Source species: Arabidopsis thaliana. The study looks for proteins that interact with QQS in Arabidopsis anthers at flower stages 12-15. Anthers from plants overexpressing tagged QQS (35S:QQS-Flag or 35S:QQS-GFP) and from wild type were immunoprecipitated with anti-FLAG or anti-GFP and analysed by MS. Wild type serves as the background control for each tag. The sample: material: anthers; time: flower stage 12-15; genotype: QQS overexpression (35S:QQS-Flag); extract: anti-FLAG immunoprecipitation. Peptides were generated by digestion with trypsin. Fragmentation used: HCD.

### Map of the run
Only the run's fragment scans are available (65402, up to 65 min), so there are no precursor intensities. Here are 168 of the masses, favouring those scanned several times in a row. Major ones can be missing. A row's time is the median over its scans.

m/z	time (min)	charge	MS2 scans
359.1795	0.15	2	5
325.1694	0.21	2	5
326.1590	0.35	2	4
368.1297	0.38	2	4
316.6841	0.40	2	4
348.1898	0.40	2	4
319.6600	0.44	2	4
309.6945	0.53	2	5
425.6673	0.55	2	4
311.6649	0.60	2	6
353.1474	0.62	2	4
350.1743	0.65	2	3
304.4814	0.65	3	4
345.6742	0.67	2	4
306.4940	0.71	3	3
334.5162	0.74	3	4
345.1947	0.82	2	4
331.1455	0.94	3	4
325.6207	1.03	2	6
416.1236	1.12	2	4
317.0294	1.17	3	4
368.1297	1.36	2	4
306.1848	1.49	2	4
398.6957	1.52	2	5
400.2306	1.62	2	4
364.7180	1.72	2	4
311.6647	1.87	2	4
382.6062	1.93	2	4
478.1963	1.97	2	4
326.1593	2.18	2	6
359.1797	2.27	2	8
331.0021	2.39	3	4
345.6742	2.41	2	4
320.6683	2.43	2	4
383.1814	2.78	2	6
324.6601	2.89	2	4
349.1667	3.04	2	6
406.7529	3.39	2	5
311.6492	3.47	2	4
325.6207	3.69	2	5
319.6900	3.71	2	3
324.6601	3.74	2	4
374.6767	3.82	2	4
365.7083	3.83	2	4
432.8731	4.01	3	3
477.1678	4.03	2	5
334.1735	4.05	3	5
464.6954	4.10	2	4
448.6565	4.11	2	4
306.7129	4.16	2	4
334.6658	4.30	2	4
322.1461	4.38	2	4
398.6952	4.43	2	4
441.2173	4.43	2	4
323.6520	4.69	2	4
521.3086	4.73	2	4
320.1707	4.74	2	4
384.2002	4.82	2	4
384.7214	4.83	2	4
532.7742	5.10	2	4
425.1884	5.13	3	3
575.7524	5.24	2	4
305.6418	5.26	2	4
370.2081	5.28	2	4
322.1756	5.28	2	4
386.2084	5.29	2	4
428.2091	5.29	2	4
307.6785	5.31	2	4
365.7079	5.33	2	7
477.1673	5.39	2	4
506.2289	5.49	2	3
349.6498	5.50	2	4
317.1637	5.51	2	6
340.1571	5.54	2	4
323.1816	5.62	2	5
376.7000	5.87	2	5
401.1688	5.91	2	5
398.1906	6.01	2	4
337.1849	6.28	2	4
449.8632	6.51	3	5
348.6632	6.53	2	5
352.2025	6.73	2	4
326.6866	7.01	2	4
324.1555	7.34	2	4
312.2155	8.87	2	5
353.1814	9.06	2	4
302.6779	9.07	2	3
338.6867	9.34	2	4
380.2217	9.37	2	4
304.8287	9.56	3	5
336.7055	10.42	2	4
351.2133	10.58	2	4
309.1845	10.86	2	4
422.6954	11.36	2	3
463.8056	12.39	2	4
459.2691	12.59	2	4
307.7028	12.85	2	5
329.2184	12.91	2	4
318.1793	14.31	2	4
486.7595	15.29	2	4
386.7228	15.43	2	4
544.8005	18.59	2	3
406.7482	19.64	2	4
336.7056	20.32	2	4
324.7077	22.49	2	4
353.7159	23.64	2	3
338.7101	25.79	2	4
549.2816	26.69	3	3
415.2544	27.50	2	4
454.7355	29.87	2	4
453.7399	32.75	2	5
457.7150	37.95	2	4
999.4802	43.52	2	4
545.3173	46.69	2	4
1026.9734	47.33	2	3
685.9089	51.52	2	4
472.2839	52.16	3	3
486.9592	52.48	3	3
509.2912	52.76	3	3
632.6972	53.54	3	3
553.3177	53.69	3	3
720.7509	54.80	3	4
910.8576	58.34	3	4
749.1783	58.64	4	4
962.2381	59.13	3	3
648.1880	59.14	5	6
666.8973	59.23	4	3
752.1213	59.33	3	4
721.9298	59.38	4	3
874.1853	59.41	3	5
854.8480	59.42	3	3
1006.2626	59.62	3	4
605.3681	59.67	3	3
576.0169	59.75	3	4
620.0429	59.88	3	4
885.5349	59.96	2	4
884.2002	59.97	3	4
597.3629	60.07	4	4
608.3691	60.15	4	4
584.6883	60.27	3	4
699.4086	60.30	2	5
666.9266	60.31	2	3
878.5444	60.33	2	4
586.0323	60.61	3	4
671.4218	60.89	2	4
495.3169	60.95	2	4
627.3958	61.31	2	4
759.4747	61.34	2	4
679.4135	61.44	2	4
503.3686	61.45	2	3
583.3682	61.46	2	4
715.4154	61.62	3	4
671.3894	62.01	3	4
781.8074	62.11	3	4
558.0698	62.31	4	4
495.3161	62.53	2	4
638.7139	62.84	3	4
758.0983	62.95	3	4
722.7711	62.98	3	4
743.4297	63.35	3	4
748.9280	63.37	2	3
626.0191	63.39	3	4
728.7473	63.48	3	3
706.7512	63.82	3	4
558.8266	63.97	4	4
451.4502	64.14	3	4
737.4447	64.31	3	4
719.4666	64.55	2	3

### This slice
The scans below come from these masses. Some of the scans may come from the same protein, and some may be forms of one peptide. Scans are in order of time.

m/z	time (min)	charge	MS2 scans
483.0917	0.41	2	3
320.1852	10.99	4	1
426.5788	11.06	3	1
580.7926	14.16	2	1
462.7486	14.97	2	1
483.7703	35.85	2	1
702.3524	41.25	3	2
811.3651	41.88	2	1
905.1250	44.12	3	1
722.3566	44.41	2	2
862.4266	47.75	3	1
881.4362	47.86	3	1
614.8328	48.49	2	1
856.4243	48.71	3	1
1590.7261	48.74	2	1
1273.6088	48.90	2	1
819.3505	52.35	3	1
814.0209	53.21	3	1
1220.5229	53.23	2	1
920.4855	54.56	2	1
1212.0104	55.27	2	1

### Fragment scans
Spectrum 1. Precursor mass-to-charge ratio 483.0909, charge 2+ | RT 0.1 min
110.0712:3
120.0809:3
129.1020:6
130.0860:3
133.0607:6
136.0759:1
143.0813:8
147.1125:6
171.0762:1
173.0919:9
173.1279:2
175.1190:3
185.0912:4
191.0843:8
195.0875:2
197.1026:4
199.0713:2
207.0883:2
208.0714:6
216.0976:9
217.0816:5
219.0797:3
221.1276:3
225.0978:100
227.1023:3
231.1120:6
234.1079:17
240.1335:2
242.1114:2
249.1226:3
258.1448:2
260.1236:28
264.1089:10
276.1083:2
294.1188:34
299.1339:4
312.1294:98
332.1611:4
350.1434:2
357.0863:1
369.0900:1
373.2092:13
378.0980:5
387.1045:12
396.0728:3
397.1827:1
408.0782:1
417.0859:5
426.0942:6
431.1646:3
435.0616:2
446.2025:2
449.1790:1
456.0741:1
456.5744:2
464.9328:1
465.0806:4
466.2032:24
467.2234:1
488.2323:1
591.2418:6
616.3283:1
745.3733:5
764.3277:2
Call: unidentified
A peptide near this m/z would explain some peaks: SMEKDPEK [z=2] - 147.1125: y1 | 219.0797: b2 | 373.2092: y3 | 488.2323: y4 | 591.2418: b5 | 616.3283: y5 | 745.3733: y6

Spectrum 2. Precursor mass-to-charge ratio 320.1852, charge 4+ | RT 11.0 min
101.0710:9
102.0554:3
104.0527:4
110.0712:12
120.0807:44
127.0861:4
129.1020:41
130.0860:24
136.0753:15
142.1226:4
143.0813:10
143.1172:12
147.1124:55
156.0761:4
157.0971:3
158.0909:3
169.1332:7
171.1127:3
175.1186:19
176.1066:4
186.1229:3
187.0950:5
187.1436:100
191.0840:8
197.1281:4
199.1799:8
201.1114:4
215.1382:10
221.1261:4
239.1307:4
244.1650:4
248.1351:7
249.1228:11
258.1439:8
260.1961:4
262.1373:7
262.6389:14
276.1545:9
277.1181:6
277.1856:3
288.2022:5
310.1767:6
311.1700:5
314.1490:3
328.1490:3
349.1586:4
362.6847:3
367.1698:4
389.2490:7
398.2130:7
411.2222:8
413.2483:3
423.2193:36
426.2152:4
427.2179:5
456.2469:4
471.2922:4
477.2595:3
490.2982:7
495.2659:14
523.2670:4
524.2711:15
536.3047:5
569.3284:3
Call: TLKPETLPGGHK, probable
Protein: Cytochrome P450 97B3, chloroplastic (CYP97B3, O23365)
Annotation: 102.0554: immonium E | 110.0712: immonium H | 129.1020: y1-H2O | 130.0860: y1-NH3 | 147.1124: y1 | 187.1436: a2 | 197.1281: b2-H2O | 215.1382: b2 | 248.1351: y5^2+ | 328.1490: internal-PET | 349.1586: internal-PGGH | 398.2130: y4 | 456.2469: internal-KPET | 495.2659: y5 | 569.3284: b5

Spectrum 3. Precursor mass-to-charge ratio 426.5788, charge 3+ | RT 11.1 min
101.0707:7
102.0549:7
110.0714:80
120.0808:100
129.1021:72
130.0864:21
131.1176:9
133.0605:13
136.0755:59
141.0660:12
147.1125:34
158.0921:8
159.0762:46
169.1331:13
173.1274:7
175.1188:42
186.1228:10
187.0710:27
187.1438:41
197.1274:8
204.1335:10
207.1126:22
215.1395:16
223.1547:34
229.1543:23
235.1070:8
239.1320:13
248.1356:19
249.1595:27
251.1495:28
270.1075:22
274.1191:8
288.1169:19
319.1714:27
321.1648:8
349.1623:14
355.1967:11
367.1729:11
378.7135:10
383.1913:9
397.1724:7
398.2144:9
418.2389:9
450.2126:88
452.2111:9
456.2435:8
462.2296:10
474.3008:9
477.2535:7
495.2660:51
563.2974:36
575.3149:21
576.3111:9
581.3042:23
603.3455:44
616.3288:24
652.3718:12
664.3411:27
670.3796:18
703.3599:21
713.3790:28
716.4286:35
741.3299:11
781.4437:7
Same neutral mass as scan 2, at another charge and at about the same time. Recurring here: scan 2's b2, y1, y4, y5 and y5^2+.
Call: TLKPETLPGGHK, secure
Protein: Cytochrome P450 97B3, chloroplastic (CYP97B3, O23365)
Annotation: 102.0549: immonium E | 110.0714: immonium H | 129.1021: y1-H2O | 130.0864: y1-NH3 | 147.1125: y1 | 187.1438: a2 | 197.1274: b2-H2O | 215.1395: b2 | 248.1356: y5^2+ | 349.1623: internal-PGGH | 355.1967: y7^2+ | 398.2144: y4 | 456.2435: internal-KPET | 495.2660: y5 | 652.3718: b6-H2O | 670.3796: b6

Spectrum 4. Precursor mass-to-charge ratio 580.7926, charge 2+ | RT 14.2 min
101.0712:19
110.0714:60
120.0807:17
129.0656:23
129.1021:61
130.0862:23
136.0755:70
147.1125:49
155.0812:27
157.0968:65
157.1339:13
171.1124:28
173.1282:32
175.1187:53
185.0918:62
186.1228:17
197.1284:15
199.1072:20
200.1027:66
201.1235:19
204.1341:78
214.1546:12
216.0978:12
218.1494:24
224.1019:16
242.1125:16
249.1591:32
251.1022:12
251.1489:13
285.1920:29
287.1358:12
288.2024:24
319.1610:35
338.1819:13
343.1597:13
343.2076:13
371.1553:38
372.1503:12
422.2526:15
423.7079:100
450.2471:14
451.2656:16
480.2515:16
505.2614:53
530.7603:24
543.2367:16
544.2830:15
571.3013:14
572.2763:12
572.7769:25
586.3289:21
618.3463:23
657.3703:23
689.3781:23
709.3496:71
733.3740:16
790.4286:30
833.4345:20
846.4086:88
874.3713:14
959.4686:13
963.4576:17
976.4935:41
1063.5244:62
Call: PSGETAISVDGK, secure
Protein: Glyceraldehyde-3-phosphate dehydrogenase GAPA1, chloroplastic (GAPA1, P25856)
Annotation: 129.1021: y1-H2O | 130.0862: y1-NH3 | 147.1125: y1 | 157.0968: a2 | 185.0918: b2 | 186.1228: y2-H2O | 204.1341: y2 | 224.1019: b3-H2O | 242.1125: b3 | 319.1610: y3 | 343.1597: a4 | 371.1553: b4 | 505.2614: y5 | 543.2367: b6 | 572.2763: parent-NH3^2+ | 618.3463: y6 | 689.3781: y7 | 790.4286: y8 | 959.4686: y10-NH3 | 976.4935: y10 | 1063.5244: y11

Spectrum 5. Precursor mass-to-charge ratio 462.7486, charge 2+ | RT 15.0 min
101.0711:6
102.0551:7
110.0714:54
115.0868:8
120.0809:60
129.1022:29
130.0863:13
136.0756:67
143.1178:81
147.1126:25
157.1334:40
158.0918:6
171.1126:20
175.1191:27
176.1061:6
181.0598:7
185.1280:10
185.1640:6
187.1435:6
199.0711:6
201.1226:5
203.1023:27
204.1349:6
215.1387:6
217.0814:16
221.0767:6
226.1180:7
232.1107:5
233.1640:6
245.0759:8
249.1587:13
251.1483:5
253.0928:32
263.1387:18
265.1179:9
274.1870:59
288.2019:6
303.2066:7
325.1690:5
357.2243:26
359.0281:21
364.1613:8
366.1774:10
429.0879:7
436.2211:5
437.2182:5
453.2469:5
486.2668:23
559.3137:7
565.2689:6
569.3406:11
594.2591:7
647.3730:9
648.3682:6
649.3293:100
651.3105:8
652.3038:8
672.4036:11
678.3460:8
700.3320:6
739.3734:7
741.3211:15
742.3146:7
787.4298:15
Call: HDIIGDVR, secure
Protein: Alanine--glyoxylate aminotransferase 2 homolog 1, mitochondrial (AGT2, Q940M2)
Annotation: 110.0714: immonium H | 158.0918: y1-NH3 | 175.1191: y1 | 253.0928: b2 | 274.1870: y2 | 366.1774: b3 | 559.3137: y5 | 651.3105: b6 | 672.4036: y6 | 787.4298: y7

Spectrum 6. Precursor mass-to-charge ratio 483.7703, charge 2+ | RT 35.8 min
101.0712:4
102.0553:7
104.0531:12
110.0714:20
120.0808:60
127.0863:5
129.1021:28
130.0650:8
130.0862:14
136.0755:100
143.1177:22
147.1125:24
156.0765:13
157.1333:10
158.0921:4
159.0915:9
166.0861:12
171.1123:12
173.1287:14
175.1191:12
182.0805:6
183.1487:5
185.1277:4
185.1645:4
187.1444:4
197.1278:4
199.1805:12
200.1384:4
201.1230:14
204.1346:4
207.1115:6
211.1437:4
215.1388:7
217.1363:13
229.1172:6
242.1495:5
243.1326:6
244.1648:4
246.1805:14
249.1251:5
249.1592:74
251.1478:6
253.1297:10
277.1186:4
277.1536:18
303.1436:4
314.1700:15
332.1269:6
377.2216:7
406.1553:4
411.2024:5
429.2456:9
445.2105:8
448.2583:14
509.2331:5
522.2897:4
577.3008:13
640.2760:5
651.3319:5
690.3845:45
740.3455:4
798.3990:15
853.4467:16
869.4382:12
Call: LYLEAMVK, secure
Protein: Cytochrome P450 97B3, chloroplastic (CYP97B3, O23365)
Annotation: 102.0553: immonium E | 104.0531: immonium M | 129.1021: y1-H2O | 130.0862: y1-NH3 | 136.0755: immonium Y | 147.1125: y1 | 215.1388: internal-LE-CO | 243.1326: internal-LE | 246.1805: y2 | 249.1592: a2 | 277.1536: b2 | 314.1700: internal-LEA | 332.1269: internal-EAM | 377.2216: y3 | 445.2105: internal-LEAM | 448.2583: y4 | 577.3008: y5 | 690.3845: y6 | 853.4467: y7

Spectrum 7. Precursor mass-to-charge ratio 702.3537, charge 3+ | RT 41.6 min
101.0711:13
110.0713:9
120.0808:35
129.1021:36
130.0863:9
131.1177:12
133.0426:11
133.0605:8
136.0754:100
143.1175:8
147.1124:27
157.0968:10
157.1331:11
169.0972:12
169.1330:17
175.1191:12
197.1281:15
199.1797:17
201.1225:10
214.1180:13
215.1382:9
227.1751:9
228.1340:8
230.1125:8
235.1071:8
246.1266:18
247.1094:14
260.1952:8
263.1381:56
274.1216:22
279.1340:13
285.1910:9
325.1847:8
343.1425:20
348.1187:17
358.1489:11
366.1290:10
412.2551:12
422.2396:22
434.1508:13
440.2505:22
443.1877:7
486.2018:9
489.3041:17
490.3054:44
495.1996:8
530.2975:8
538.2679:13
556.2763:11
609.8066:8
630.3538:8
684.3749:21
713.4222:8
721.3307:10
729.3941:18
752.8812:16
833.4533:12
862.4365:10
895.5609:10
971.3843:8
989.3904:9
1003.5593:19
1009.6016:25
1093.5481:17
Call: NAYHGGSSNTIGLTALNTWK, probable
Protein: Alanine--glyoxylate aminotransferase 2 homolog 1, mitochondrial (AGT2, Q940M2)
Annotation: 110.0713: immonium H | 129.1021: y1-H2O | 130.0863: y1-NH3 | 136.0754: immonium Y | 147.1124: y1 | 358.1489: internal-YHG | 486.2018: b4 | 495.1996: b10^2+ | 833.4533: y7 | 971.3843: b10-H2O | 989.3904: b10 | 1003.5593: y9

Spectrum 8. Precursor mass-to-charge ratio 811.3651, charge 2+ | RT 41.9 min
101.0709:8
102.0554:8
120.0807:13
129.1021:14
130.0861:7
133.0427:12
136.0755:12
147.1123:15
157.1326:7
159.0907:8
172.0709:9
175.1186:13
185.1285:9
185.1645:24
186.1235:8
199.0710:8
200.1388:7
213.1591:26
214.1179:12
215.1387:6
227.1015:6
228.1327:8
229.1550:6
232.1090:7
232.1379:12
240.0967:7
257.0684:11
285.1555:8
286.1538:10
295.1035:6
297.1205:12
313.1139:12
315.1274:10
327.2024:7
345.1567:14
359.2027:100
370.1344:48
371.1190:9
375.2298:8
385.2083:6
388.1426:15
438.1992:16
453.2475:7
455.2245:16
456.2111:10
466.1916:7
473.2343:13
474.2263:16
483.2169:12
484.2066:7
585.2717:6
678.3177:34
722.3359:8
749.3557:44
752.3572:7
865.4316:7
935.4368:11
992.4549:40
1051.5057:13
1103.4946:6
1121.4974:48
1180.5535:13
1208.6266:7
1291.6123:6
Call: ESNGIEGWAGFDPSR, secure
Protein: Cytochrome P450 97B3, chloroplastic (CYP97B3, O23365)
Annotation: 102.0554: a1 | 120.0807: immonium F | 159.0907: immonium W | 172.0709: internal-NG | 175.1186: y1 | 199.0710: b2-H2O | 285.1555: internal-NGI | 313.1139: b3-H2O | 359.2027: y3 | 370.1344: b4-H2O | 371.1190: b4-NH3 | 388.1426: b4 | 474.2263: y4 | 483.2169: b5-H2O | 484.2066: b5-NH3 | 678.3177: y6 | 749.3557: y7 | 935.4368: y8 | 992.4549: y9 | 1103.4946: y10-H2O | 1121.4974: y10 | 1291.6123: y12

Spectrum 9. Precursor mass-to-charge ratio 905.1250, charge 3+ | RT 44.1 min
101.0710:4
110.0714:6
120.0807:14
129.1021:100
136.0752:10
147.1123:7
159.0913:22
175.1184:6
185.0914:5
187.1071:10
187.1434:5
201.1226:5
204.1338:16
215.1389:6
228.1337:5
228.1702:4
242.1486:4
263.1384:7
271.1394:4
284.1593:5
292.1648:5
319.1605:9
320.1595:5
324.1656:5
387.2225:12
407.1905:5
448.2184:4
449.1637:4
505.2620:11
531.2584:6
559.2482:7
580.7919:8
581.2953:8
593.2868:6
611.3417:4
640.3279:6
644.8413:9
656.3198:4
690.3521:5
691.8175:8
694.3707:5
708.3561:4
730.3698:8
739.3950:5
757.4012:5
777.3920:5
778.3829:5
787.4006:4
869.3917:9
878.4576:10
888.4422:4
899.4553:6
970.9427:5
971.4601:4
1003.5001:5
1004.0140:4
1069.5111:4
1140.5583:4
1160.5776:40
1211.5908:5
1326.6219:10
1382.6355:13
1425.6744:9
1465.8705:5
Compared with scan 4, the neutral mass is about 1552.78 Da heavier. Shared peaks include scan 4's y1, y2, y3 and y5.
Call: KYDSTLGIFDADVKPSGETAISVDGK, secure
Protein: Glyceraldehyde-3-phosphate dehydrogenase GAPA1, chloroplastic (GAPA1, P25856)
Annotation: 120.0807: immonium F | 129.1021: y1-H2O | 136.0752: immonium Y | 147.1123: y1 | 187.1071: y2-NH3 | 204.1338: y2 | 292.1648: b2 | 319.1605: y3 | 407.1905: b3 | 449.1637: internal-FDAD | 505.2620: y5 | 580.7919: y12^2+ | 581.2953: y12^2+ 13C | 644.8413: y13^2+ | 690.3521: b6-H2O | 694.3707: y14^2+ | 708.3561: b6 | 777.3920: b14^2+ | 787.4006: y16^2+ | 878.4576: b8 | 899.4553: parent-NH3^3+ | 1003.5001: y20^2+ | 1140.5583: b10 | 1160.5776: y12 | 1211.5908: b11 | 1326.6219: b12 | 1425.6744: b13

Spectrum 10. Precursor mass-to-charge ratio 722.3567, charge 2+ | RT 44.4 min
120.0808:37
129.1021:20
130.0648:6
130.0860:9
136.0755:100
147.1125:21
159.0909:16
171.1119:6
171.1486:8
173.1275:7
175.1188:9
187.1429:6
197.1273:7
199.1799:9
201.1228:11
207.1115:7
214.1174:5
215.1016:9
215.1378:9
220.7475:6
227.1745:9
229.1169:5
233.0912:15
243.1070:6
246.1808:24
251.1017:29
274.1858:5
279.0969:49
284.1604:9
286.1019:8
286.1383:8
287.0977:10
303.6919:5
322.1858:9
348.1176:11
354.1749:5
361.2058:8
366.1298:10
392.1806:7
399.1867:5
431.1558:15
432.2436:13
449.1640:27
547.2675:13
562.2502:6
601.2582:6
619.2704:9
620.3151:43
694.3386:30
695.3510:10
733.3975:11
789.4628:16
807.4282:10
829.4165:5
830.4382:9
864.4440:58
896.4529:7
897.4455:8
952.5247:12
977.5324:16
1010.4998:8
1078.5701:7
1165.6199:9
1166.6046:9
Call: YDSTLGIFDADVK, secure
Protein: Glyceraldehyde-3-phosphate dehydrogenase GAPA1, chloroplastic (GAPA1, P25856) (or a close relative)
Annotation: 120.0808: immonium F | 129.1021: y1-H2O | 130.0860: y1-NH3 | 136.0755: immonium Y | 147.1125: y1 | 171.1119: internal-LG | 187.1429: internal-TL-CO | 197.1273: internal-TL-H2O | 215.1016: internal-DV | 215.1378: internal-TL | 246.1808: y2 | 251.1017: a2 | 279.0969: b2 | 286.1383: internal-ADV | 348.1176: b3-H2O | 361.2058: y3 | 366.1298: b3 | 432.2436: y4 | 449.1640: b4-H2O | 547.2675: y5 | 562.2502: b5-H2O | 619.2704: b6-H2O | 694.3386: y6 | 807.4282: y7 | 864.4440: y8 | 897.4455: b8 | 977.5324: y9 | 1078.5701: y10 | 1165.6199: y11

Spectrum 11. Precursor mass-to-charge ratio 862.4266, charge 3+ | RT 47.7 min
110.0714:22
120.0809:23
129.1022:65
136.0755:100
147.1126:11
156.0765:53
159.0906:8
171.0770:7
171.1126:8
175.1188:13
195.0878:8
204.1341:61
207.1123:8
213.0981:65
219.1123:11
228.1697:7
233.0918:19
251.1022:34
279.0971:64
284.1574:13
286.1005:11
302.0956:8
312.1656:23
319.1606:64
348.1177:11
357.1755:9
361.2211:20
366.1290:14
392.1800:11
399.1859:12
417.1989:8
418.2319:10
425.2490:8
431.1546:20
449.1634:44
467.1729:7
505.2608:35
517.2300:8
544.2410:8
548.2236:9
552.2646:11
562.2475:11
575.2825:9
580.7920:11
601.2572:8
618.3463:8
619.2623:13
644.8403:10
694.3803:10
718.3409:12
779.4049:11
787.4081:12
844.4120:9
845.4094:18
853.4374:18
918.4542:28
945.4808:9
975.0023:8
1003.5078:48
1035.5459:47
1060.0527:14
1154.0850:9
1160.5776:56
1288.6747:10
Against scan 9, this peptide measures about 128.10 Da lighter. Shared peaks include that scan's y3, y5, y12, y12^2+, y13^2+, y14^2+, y16^2+ and y20^2+. Shifted by that mass: that scan's b3 to 279.0971 (b2 here).
Call: YDSTLGIFDADVKPSGETAISVDGK, secure
Protein: Glyceraldehyde-3-phosphate dehydrogenase GAPA1, chloroplastic (GAPA1, P25856)
Annotation: 120.0809: immonium F | 129.1022: y1-H2O | 136.0755: immonium Y | 147.1126: y1 | 171.1126: internal-LG | 204.1341: y2 | 228.1697: internal-VK | 251.1022: a2 | 279.0971: b2 | 302.0956: internal-DAD | 319.1606: y3 | 348.1177: b3-H2O | 366.1290: b3 | 417.1989: internal-DSTL | 418.2319: y4 | 449.1634: b4-H2O | 467.1729: b4 | 505.2608: y5 | 562.2475: b5-H2O | 580.7920: y12^2+ | 618.3463: y6 | 644.8403: y13^2+ | 694.3803: y14^2+ | 787.4081: y16^2+ | 918.4542: y18^2+ | 975.0023: y19^2+ | 1003.5078: y20^2+ | 1060.0527: y21^2+ | 1154.0850: y23^2+ | 1160.5776: y12 | 1288.6747: y13

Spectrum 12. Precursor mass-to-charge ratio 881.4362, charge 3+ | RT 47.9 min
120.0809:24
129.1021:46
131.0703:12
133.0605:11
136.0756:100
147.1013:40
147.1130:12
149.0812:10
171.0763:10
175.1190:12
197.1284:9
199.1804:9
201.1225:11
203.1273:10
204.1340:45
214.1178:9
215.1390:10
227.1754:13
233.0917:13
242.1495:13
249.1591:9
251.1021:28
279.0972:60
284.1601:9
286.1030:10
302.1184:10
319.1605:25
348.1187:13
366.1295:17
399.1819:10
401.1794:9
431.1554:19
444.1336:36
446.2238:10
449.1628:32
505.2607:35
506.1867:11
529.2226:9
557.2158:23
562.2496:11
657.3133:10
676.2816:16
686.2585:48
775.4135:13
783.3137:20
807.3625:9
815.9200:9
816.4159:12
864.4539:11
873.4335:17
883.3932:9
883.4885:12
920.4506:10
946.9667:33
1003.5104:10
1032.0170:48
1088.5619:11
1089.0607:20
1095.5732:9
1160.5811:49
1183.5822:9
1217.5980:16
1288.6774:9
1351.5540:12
Against scan 11, the neutral mass is about 57.03 Da heavier. Recurring here: scan 11's b2, b3, y1, y2, y3, y5, y12 and y13. Shifted by that mass, divided by the ion's charge: scan 11's y16^2+ to 815.9200, y18^2+ to 946.9667, y19^2+ to 1003.5104, y20^2+ to 1032.0170, y21^2+ to 1088.5619.
Call: YDSTLGIFDAD(cam)VKPSGETAISVDGK, uncertain; or YDSTLGIFD(cam)ADVKPSGETAISVDGK, outside chance
Localization is not certain.
Protein: Glyceraldehyde-3-phosphate dehydrogenase GAPA1, chloroplastic (GAPA1, P25856), if the peptide is right
Annotation, taking the likeliest candidate: 120.0809: immonium F | 129.1021: y1-H2O | 136.0756: immonium Y | 147.1130: y1 | 197.1284: internal-TL-H2O | 201.1225: internal-IS | 204.1340: y2 | 215.1390: internal-TL | 251.1021: a2 | 279.0972: b2 | 319.1605: y3 | 348.1187: b3-H2O | 366.1295: b3 | 449.1628: b4-H2O | 505.2607: y5 | 506.1867: internal-FDAD(cam) | 562.2496: b5-H2O | 815.9200: y16^2+ | 816.4159: y16^2+ 13C | 873.4335: y17^2+ | 946.9667: y18^2+ | 1003.5104: y19^2+ | 1032.0170: y20^2+ | 1088.5619: y21^2+ | 1089.0607: y21^2+ 13C | 1160.5811: y12 | 1288.6774: y13

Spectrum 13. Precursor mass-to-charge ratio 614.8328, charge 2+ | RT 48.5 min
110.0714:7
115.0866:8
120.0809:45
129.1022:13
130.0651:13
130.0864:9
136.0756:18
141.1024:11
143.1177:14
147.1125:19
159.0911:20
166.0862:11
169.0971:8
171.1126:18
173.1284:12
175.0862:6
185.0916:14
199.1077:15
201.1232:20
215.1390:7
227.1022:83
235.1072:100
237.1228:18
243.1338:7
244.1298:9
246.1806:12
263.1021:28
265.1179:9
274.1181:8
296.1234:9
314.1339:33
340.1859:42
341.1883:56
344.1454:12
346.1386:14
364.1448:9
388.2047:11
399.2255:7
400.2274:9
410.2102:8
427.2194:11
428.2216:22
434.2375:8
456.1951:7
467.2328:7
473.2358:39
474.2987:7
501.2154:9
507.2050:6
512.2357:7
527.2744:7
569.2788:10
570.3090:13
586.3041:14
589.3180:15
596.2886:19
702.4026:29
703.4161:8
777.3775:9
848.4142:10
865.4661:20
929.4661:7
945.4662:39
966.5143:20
Call: GLIPADLDTWK, secure
Protein: Cytochrome P450 97B3, chloroplastic (CYP97B3, O23365)
Annotation: 129.1022: y1-H2O | 130.0864: y1-NH3 | 143.1177: a2 | 147.1125: y1 | 159.0911: immonium W | 171.1126: b2 | 434.2375: y3 | 473.2358: y8^2+ | 777.3775: y6 | 848.4142: y7 | 945.4662: y8

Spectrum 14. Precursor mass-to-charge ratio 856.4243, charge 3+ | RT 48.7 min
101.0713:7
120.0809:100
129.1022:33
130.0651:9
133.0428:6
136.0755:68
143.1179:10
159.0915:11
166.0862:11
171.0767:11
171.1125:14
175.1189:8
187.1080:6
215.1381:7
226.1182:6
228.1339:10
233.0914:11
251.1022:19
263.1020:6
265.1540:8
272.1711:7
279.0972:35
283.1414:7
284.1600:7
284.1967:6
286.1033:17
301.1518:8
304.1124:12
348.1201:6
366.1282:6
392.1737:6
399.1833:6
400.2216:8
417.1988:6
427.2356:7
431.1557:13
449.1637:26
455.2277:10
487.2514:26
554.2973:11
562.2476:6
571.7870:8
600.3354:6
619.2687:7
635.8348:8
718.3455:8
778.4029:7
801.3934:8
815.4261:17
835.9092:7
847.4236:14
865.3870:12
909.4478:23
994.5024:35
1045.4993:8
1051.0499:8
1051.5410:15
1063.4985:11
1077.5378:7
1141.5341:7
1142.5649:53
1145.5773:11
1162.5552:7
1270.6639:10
Against scan 11, the neutral mass is about 18.01 Da lighter. The peaks in common include scan 11's b2 and b3. Shifted by that mass: that scan's y3 to 301.1518, y4 to 400.2216, y5 to 487.2514, y6 to 600.3354, y12 to 1142.5649.
Call: YDSTLGIFDADVKPSGETAISVD(-h2o)GK, probable
Protein: Glyceraldehyde-3-phosphate dehydrogenase GAPA1, chloroplastic (GAPA1, P25856)
Annotation: 120.0809: immonium F | 129.1022: y1-H2O | 136.0755: immonium Y | 143.1179: internal-LG-CO | 171.1125: internal-LG | 187.1080: y2-NH3 | 215.1381: internal-TL | 251.1022: a2 | 263.1020: internal-FD | 279.0972: b2 | 283.1414: y3-H2O | 284.1967: internal-LGI | 286.1033: internal-DST-H2O | 301.1518: y3 | 304.1124: internal-DST | 348.1201: b3-H2O | 366.1282: b3 | 400.2216: y4 | 417.1988: internal-DSTL | 449.1637: b4-H2O | 487.2514: y5 | 562.2476: b5-H2O | 571.7870: y12^2+ | 600.3354: y6 | 619.2687: b6-H2O | 635.8348: y13^2+ | 778.4029: y16^2+ | 835.9092: y17^2+ | 909.4478: y18^2+ | 994.5024: y20^2+ | 1051.0499: y21^2+ | 1142.5649: y12 | 1270.6639: y13

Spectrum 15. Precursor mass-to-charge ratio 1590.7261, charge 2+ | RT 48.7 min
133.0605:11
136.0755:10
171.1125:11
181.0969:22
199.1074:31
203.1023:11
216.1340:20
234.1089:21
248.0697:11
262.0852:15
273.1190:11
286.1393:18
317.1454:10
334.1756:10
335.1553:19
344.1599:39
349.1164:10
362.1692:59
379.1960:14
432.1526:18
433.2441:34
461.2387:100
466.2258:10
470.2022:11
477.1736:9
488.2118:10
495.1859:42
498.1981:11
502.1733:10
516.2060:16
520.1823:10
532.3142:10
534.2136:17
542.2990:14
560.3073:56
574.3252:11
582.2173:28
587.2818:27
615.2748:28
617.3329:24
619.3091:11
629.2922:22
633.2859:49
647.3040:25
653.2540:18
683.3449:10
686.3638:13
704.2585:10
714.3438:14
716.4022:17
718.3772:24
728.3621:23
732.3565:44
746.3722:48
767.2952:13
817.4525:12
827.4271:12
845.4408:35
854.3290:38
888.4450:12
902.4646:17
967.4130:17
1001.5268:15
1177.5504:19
Call: GDIPTYVVGVNADAYSHDEPIISNASC(cam)TTN, secure
Protein: Glyceraldehyde-3-phosphate dehydrogenase GAPA1, chloroplastic (GAPA1, P25856)
Annotation: 133.0605: y1 | 136.0755: immonium Y | 234.1089: y2 | 273.1190: internal-SNA | 286.1393: b3 | 317.1454: y3-H2O | 335.1553: y3 | 344.1599: internal-PTY-H2O | 349.1164: internal-SC(cam)T | 362.1692: internal-PTY | 461.2387: internal-PTYV | 466.2258: b5-H2O | 477.1736: y4-H2O | 495.1859: y4 | 560.3073: internal-PTYVV | 582.2173: y5 | 619.3091: a6 | 629.2922: b6-H2O | 647.3040: b6 | 653.2540: y6 | 718.3772: a7 | 728.3621: b7-H2O | 746.3722: b7 | 767.2952: y7 | 827.4271: b8-H2O | 845.4408: b8 | 854.3290: y8 | 902.4646: b9 | 967.4130: y9 | 1001.5268: b10 | 1177.5504: y11

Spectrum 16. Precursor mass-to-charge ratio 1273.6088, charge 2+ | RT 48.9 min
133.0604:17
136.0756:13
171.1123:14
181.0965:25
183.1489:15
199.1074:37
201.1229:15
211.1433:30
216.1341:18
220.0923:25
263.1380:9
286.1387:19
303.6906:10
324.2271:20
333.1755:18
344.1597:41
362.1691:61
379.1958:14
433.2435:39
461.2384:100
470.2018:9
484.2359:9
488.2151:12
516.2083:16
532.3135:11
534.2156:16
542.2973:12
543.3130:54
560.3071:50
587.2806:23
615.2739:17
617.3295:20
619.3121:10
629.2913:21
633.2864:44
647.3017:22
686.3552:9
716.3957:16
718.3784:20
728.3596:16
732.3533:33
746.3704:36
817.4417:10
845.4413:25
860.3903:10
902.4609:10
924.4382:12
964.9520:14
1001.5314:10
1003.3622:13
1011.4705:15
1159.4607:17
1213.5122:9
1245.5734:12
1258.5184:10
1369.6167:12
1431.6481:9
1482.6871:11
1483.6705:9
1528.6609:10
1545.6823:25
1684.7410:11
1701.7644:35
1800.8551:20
Compared with scan 15, the neutral mass is about 634.23 Da lighter. Shared peaks include that scan's b3, b6, b7, b8, b9, b10 and y1. Shifted by that mass: scan 15's y8 to 220.0923 (y2 here), y9 to 333.1755 (y3 here), y11 to 543.3130 (y5 here).
Call: GDIPTYVVGVNADAYSHDEPIISN, secure
Protein: Glyceraldehyde-3-phosphate dehydrogenase GAPA1, chloroplastic (GAPA1, P25856)
Annotation: 133.0604: y1 | 136.0756: immonium Y | 220.0923: y2 | 286.1387: b3 | 324.2271: internal-PII | 333.1755: y3 | 344.1597: internal-PTY-H2O | 362.1691: internal-PTY | 461.2384: internal-PTYV | 484.2359: b5 | 543.3130: y5 | 560.3071: internal-PTYVV | 617.3295: internal-PTYVVG | 629.2913: b6-H2O | 647.3017: b6 | 718.3784: a7 | 728.3596: b7-H2O | 746.3704: b7 | 817.4417: a8 | 845.4413: b8 | 902.4609: b9 | 924.4382: y8 | 1001.5314: b10 | 1011.4705: y9 | 1245.5734: y11 | 1431.6481: y13 | 1528.6609: y14-NH3 | 1545.6823: y14 | 1684.7410: y16-NH3 | 1701.7644: y16 | 1800.8551: y17

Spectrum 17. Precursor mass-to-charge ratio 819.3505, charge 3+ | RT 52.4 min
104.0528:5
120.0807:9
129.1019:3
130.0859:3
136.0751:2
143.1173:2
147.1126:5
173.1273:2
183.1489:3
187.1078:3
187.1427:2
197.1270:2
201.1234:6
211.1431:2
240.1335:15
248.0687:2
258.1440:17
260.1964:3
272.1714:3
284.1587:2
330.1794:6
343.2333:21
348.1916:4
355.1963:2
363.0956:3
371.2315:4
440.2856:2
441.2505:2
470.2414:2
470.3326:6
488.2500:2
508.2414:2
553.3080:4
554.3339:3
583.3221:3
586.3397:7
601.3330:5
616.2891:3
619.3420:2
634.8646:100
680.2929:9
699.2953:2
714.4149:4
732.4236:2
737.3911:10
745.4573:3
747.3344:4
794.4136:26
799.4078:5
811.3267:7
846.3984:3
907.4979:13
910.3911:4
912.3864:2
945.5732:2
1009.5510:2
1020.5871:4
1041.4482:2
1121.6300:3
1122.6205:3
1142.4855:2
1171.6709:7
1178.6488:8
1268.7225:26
Call: C(cam)SDFSTTIDSSLTMVMGDDM(ox)VK, probable
Protein: Glyceraldehyde-3-phosphate dehydrogenase GAPA1, chloroplastic (GAPA1, P25856)
Annotation: 104.0528: immonium M | 120.0807: immonium F | 129.1019: y1-H2O | 130.0859: y1-NH3 | 147.1126: y1 | 248.0687: b2 | 363.0956: b3 | 508.2414: y4 | 616.2891: y6-CH4SO | 680.2929: y6 | 747.3344: y7-CH4SO | 811.3267: y7 | 846.3984: y8-CH4SO | 910.3911: y8 | 912.3864: b8 | 1041.4482: y9 | 1142.4855: y10
Probably mixed in: LSGLPPETVFQPLLK [z=2] - 201.1234: b2 | 258.1440: b3 | 260.1964: y2 | 470.3326: y4 | 745.4573: y6 | 945.5732: y8 | 1171.6709: y10 | 1268.7225: y11

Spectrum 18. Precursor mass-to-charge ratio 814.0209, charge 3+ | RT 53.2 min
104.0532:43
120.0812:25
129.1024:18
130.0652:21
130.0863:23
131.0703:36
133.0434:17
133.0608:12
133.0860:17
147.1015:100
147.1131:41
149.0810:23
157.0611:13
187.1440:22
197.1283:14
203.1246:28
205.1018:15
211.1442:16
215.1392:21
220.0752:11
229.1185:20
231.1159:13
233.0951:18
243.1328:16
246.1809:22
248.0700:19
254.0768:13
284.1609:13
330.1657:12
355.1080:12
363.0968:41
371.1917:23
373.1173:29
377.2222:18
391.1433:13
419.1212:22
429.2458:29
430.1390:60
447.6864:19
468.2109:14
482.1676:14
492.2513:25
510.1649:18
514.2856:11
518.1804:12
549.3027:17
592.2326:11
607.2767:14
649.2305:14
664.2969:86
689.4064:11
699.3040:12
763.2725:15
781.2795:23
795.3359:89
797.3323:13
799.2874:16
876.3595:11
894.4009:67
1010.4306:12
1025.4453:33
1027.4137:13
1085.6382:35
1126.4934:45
Compared with scan 17, this peptide measures about 15.99 Da lighter. Recurring here: that scan's b2, b3 and y1. Shifted by that mass: that scan's y4 to 492.2513, y6 to 664.2969, y7 to 795.3359, y8 to 894.4009, y9 to 1025.4453.
Call: C(cam)SDFSTTIDSSLTMVMGDDMVK, secure
Protein: Glyceraldehyde-3-phosphate dehydrogenase GAPA1, chloroplastic (GAPA1, P25856)
Annotation: 104.0532: immonium M | 120.0812: immonium F | 129.1024: y1-H2O | 130.0863: y1-NH3 | 133.0434: a1 | 147.1131: y1 | 187.1440: internal-TI-CO | 197.1283: internal-TI-H2O | 205.1018: internal-TM-CO | 215.1392: internal-TI | 220.0752: a2 | 229.1185: internal-ID | 231.1159: internal-MV | 233.0951: internal-TM | 246.1809: y2 | 248.0700: b2 | 330.1657: internal-TID | 363.0968: b3 | 377.2222: y3 | 419.1212: internal-MGDD | 482.1676: a4 | 492.2513: y4 | 510.1649: b4 | 607.2767: y5 | 664.2969: y6 | 781.2795: b7-H2O | 795.3359: y7 | 799.2874: b7 | 894.4009: y8 | 1025.4453: y9 | 1027.4137: b9 | 1126.4934: y10

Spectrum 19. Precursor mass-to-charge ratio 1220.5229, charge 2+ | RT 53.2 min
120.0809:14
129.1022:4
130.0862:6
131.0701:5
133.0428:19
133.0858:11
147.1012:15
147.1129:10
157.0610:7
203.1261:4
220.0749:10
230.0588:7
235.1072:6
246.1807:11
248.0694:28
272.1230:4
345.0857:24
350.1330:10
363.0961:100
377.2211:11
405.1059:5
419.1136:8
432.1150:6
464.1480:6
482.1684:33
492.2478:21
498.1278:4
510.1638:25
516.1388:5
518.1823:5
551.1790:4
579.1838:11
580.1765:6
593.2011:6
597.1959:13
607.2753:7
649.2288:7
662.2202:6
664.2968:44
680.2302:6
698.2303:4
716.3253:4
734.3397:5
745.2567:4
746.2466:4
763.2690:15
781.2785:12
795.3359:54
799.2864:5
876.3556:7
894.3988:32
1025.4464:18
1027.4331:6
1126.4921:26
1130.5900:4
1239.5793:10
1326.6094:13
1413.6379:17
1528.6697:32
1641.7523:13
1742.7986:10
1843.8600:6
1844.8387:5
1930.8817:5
The same neutral mass as scan 18, at another charge and at about the same time. Shared peaks include scan 18's y3, y4, y5, y6, y7, y8, y9 and y10.
Call: C(cam)SDFSTTIDSSLTMVMGDDMVK, secure
Protein: Glyceraldehyde-3-phosphate dehydrogenase GAPA1, chloroplastic (GAPA1, P25856)
Annotation: 120.0809: immonium F | 129.1022: y1-H2O | 130.0862: y1-NH3 | 133.0428: a1 | 147.1129: y1 | 220.0749: a2 | 230.0588: b2-H2O | 235.1072: internal-FS | 246.1807: y2 | 248.0694: b2 | 345.0857: b3-H2O | 350.1330: internal-SDF | 363.0961: b3 | 377.2211: y3 | 482.1684: a4 | 492.2478: y4 | 510.1638: b4 | 579.1838: b5-H2O | 597.1959: b5 | 607.2753: y5 | 664.2968: y6 | 680.2302: b6-H2O | 781.2785: b7-H2O | 795.3359: y7 | 799.2864: b7 | 894.3988: y8 | 1025.4464: y9 | 1126.4921: y10 | 1239.5793: y11 | 1326.6094: y12 | 1413.6379: y13 | 1528.6697: y14 | 1641.7523: y15 | 1742.7986: y16 | 1843.8600: y17 | 1930.8817: y18

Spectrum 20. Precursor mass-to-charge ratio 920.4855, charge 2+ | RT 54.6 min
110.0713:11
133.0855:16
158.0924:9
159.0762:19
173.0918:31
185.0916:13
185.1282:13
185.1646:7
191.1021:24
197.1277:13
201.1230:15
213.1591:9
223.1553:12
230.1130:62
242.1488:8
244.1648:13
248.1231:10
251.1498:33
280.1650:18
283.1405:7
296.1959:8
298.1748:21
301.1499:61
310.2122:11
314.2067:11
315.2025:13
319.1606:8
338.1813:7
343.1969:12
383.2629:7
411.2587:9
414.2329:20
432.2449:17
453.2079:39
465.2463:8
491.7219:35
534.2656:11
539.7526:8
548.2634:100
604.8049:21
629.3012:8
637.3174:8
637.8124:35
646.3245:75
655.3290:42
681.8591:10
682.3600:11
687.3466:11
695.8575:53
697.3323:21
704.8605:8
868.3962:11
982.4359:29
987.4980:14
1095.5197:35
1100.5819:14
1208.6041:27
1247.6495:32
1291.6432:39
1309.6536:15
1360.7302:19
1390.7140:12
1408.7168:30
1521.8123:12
Call: none found

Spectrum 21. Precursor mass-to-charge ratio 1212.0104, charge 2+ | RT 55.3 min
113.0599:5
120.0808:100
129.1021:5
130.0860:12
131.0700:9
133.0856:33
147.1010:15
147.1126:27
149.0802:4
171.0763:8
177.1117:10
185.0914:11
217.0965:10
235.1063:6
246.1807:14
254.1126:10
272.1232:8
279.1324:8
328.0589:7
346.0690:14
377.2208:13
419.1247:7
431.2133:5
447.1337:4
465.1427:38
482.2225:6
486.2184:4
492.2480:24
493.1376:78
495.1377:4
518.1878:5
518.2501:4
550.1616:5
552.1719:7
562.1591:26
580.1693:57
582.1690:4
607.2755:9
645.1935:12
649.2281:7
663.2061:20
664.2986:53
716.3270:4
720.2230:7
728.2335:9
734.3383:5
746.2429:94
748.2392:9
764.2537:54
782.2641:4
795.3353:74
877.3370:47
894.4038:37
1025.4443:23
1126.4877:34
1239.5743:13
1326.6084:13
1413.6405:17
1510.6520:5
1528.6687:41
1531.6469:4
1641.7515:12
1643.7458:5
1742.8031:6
Against scan 19, the neutral mass is about 17.03 Da lighter. Recurring here: that scan's y9, y10, y11, y12, y13, y14, y15 and y16. Shifted by that mass: scan 19's b3 to 346.0690, b4 to 493.1376, b5 to 580.1693, b7 to 782.2641.
Call: C(pyrocam)SDFSTTIDSSLTMVMGDDMVK, favoured
Protein: Glyceraldehyde-3-phosphate dehydrogenase GAPA1, chloroplastic (GAPA1, P25856), if the peptide is right
Annotation: 120.0808: immonium F | 129.1021: y1-H2O | 130.0860: y1-NH3 | 147.1126: y1 | 217.0965: internal-FS-H2O | 235.1063: internal-FS | 246.1807: y2 | 328.0589: b3-H2O | 346.0690: b3 | 377.2208: y3 | 419.1247: internal-MGDD | 431.2133: internal-TTID | 465.1427: a4 | 492.2480: y4 | 493.1376: b4 | 552.1719: a5 | 562.1591: b5-H2O | 580.1693: b5 | 607.2755: y5 | 663.2061: b6-H2O | 664.2986: y6 | 764.2537: b7-H2O | 782.2641: b7 | 795.3353: y7 | 877.3370: b8-H2O | 894.4038: y8 | 1025.4443: y9 | 1126.4877: y10 | 1239.5743: y11 | 1326.6084: y12 | 1413.6405: y13 | 1510.6520: y14-H2O | 1528.6687: y14 | 1641.7515: y15 | 1742.8031: y16

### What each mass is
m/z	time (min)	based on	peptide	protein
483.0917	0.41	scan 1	unknown	-
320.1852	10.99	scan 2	TLKPETLPGGHK	CYP97B3
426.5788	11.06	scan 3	TLKPETLPGGHK	CYP97B3
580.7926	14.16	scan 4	PSGETAISVDGK	GAPA1
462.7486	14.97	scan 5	HDIIGDVR	AGT2
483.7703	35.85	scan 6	LYLEAMVK	CYP97B3
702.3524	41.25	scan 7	NAYHGGSSNTIGLTALNTWK	AGT2
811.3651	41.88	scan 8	ESNGIEGWAGFDPSR	CYP97B3
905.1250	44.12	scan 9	KYDSTLGIFDADVKPSGETAISVDGK	GAPA1
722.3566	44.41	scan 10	YDSTLGIFDADVK	GAPA1 (or a close relative)
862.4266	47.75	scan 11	YDSTLGIFDADVKPSGETAISVDGK	GAPA1
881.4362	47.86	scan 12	YDSTLGIFDAD(cam)VKPSGETAISVDGK (uncertain)	GAPA1, if the peptide is right
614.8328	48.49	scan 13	GLIPADLDTWK	CYP97B3
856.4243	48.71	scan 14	YDSTLGIFDADVKPSGETAISVD(-h2o)GK	GAPA1
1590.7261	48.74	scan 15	GDIPTYVVGVNADAYSHDEPIISNASC(cam)TTN	GAPA1
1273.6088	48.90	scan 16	GDIPTYVVGVNADAYSHDEPIISN	GAPA1
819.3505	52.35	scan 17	C(cam)SDFSTTIDSSLTMVMGDDM(ox)VK	GAPA1
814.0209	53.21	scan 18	C(cam)SDFSTTIDSSLTMVMGDDMVK	GAPA1
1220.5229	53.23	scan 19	C(cam)SDFSTTIDSSLTMVMGDDMVK	GAPA1
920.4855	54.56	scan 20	unknown	-
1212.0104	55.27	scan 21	C(pyrocam)SDFSTTIDSSLTMVMGDDMVK (uncertain)	GAPA1, if the peptide is right

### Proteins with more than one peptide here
- Scans 2, 3, 6, 8 and 13: 4 peptides of Cytochrome P450 97B3, chloroplastic (CYP97B3, O23365). These scans cover residues 159-169, 182-189, 430-441 and 485-499 of its 580 residues.
- Scans 4, 9, 10, 11, 14, 15, 16, 17, 18 and 19: 7 peptides of Glyceraldehyde-3-phosphate dehydrogenase GAPA1, chloroplastic (GAPA1, P25856). These scans cover residues 107-132, 187-216 and 348-369 of its 396 residues. 1 of the peptides could also come from a close relative. Scans 12 and 21 may belong here too.
- Scans 5 and 7: 2 peptides of Alanine--glyoxylate aminotransferase 2 homolog 1, mitochondrial (AGT2, Q940M2). These scans cover residues 188-207 and 394-401 of its 476 residues.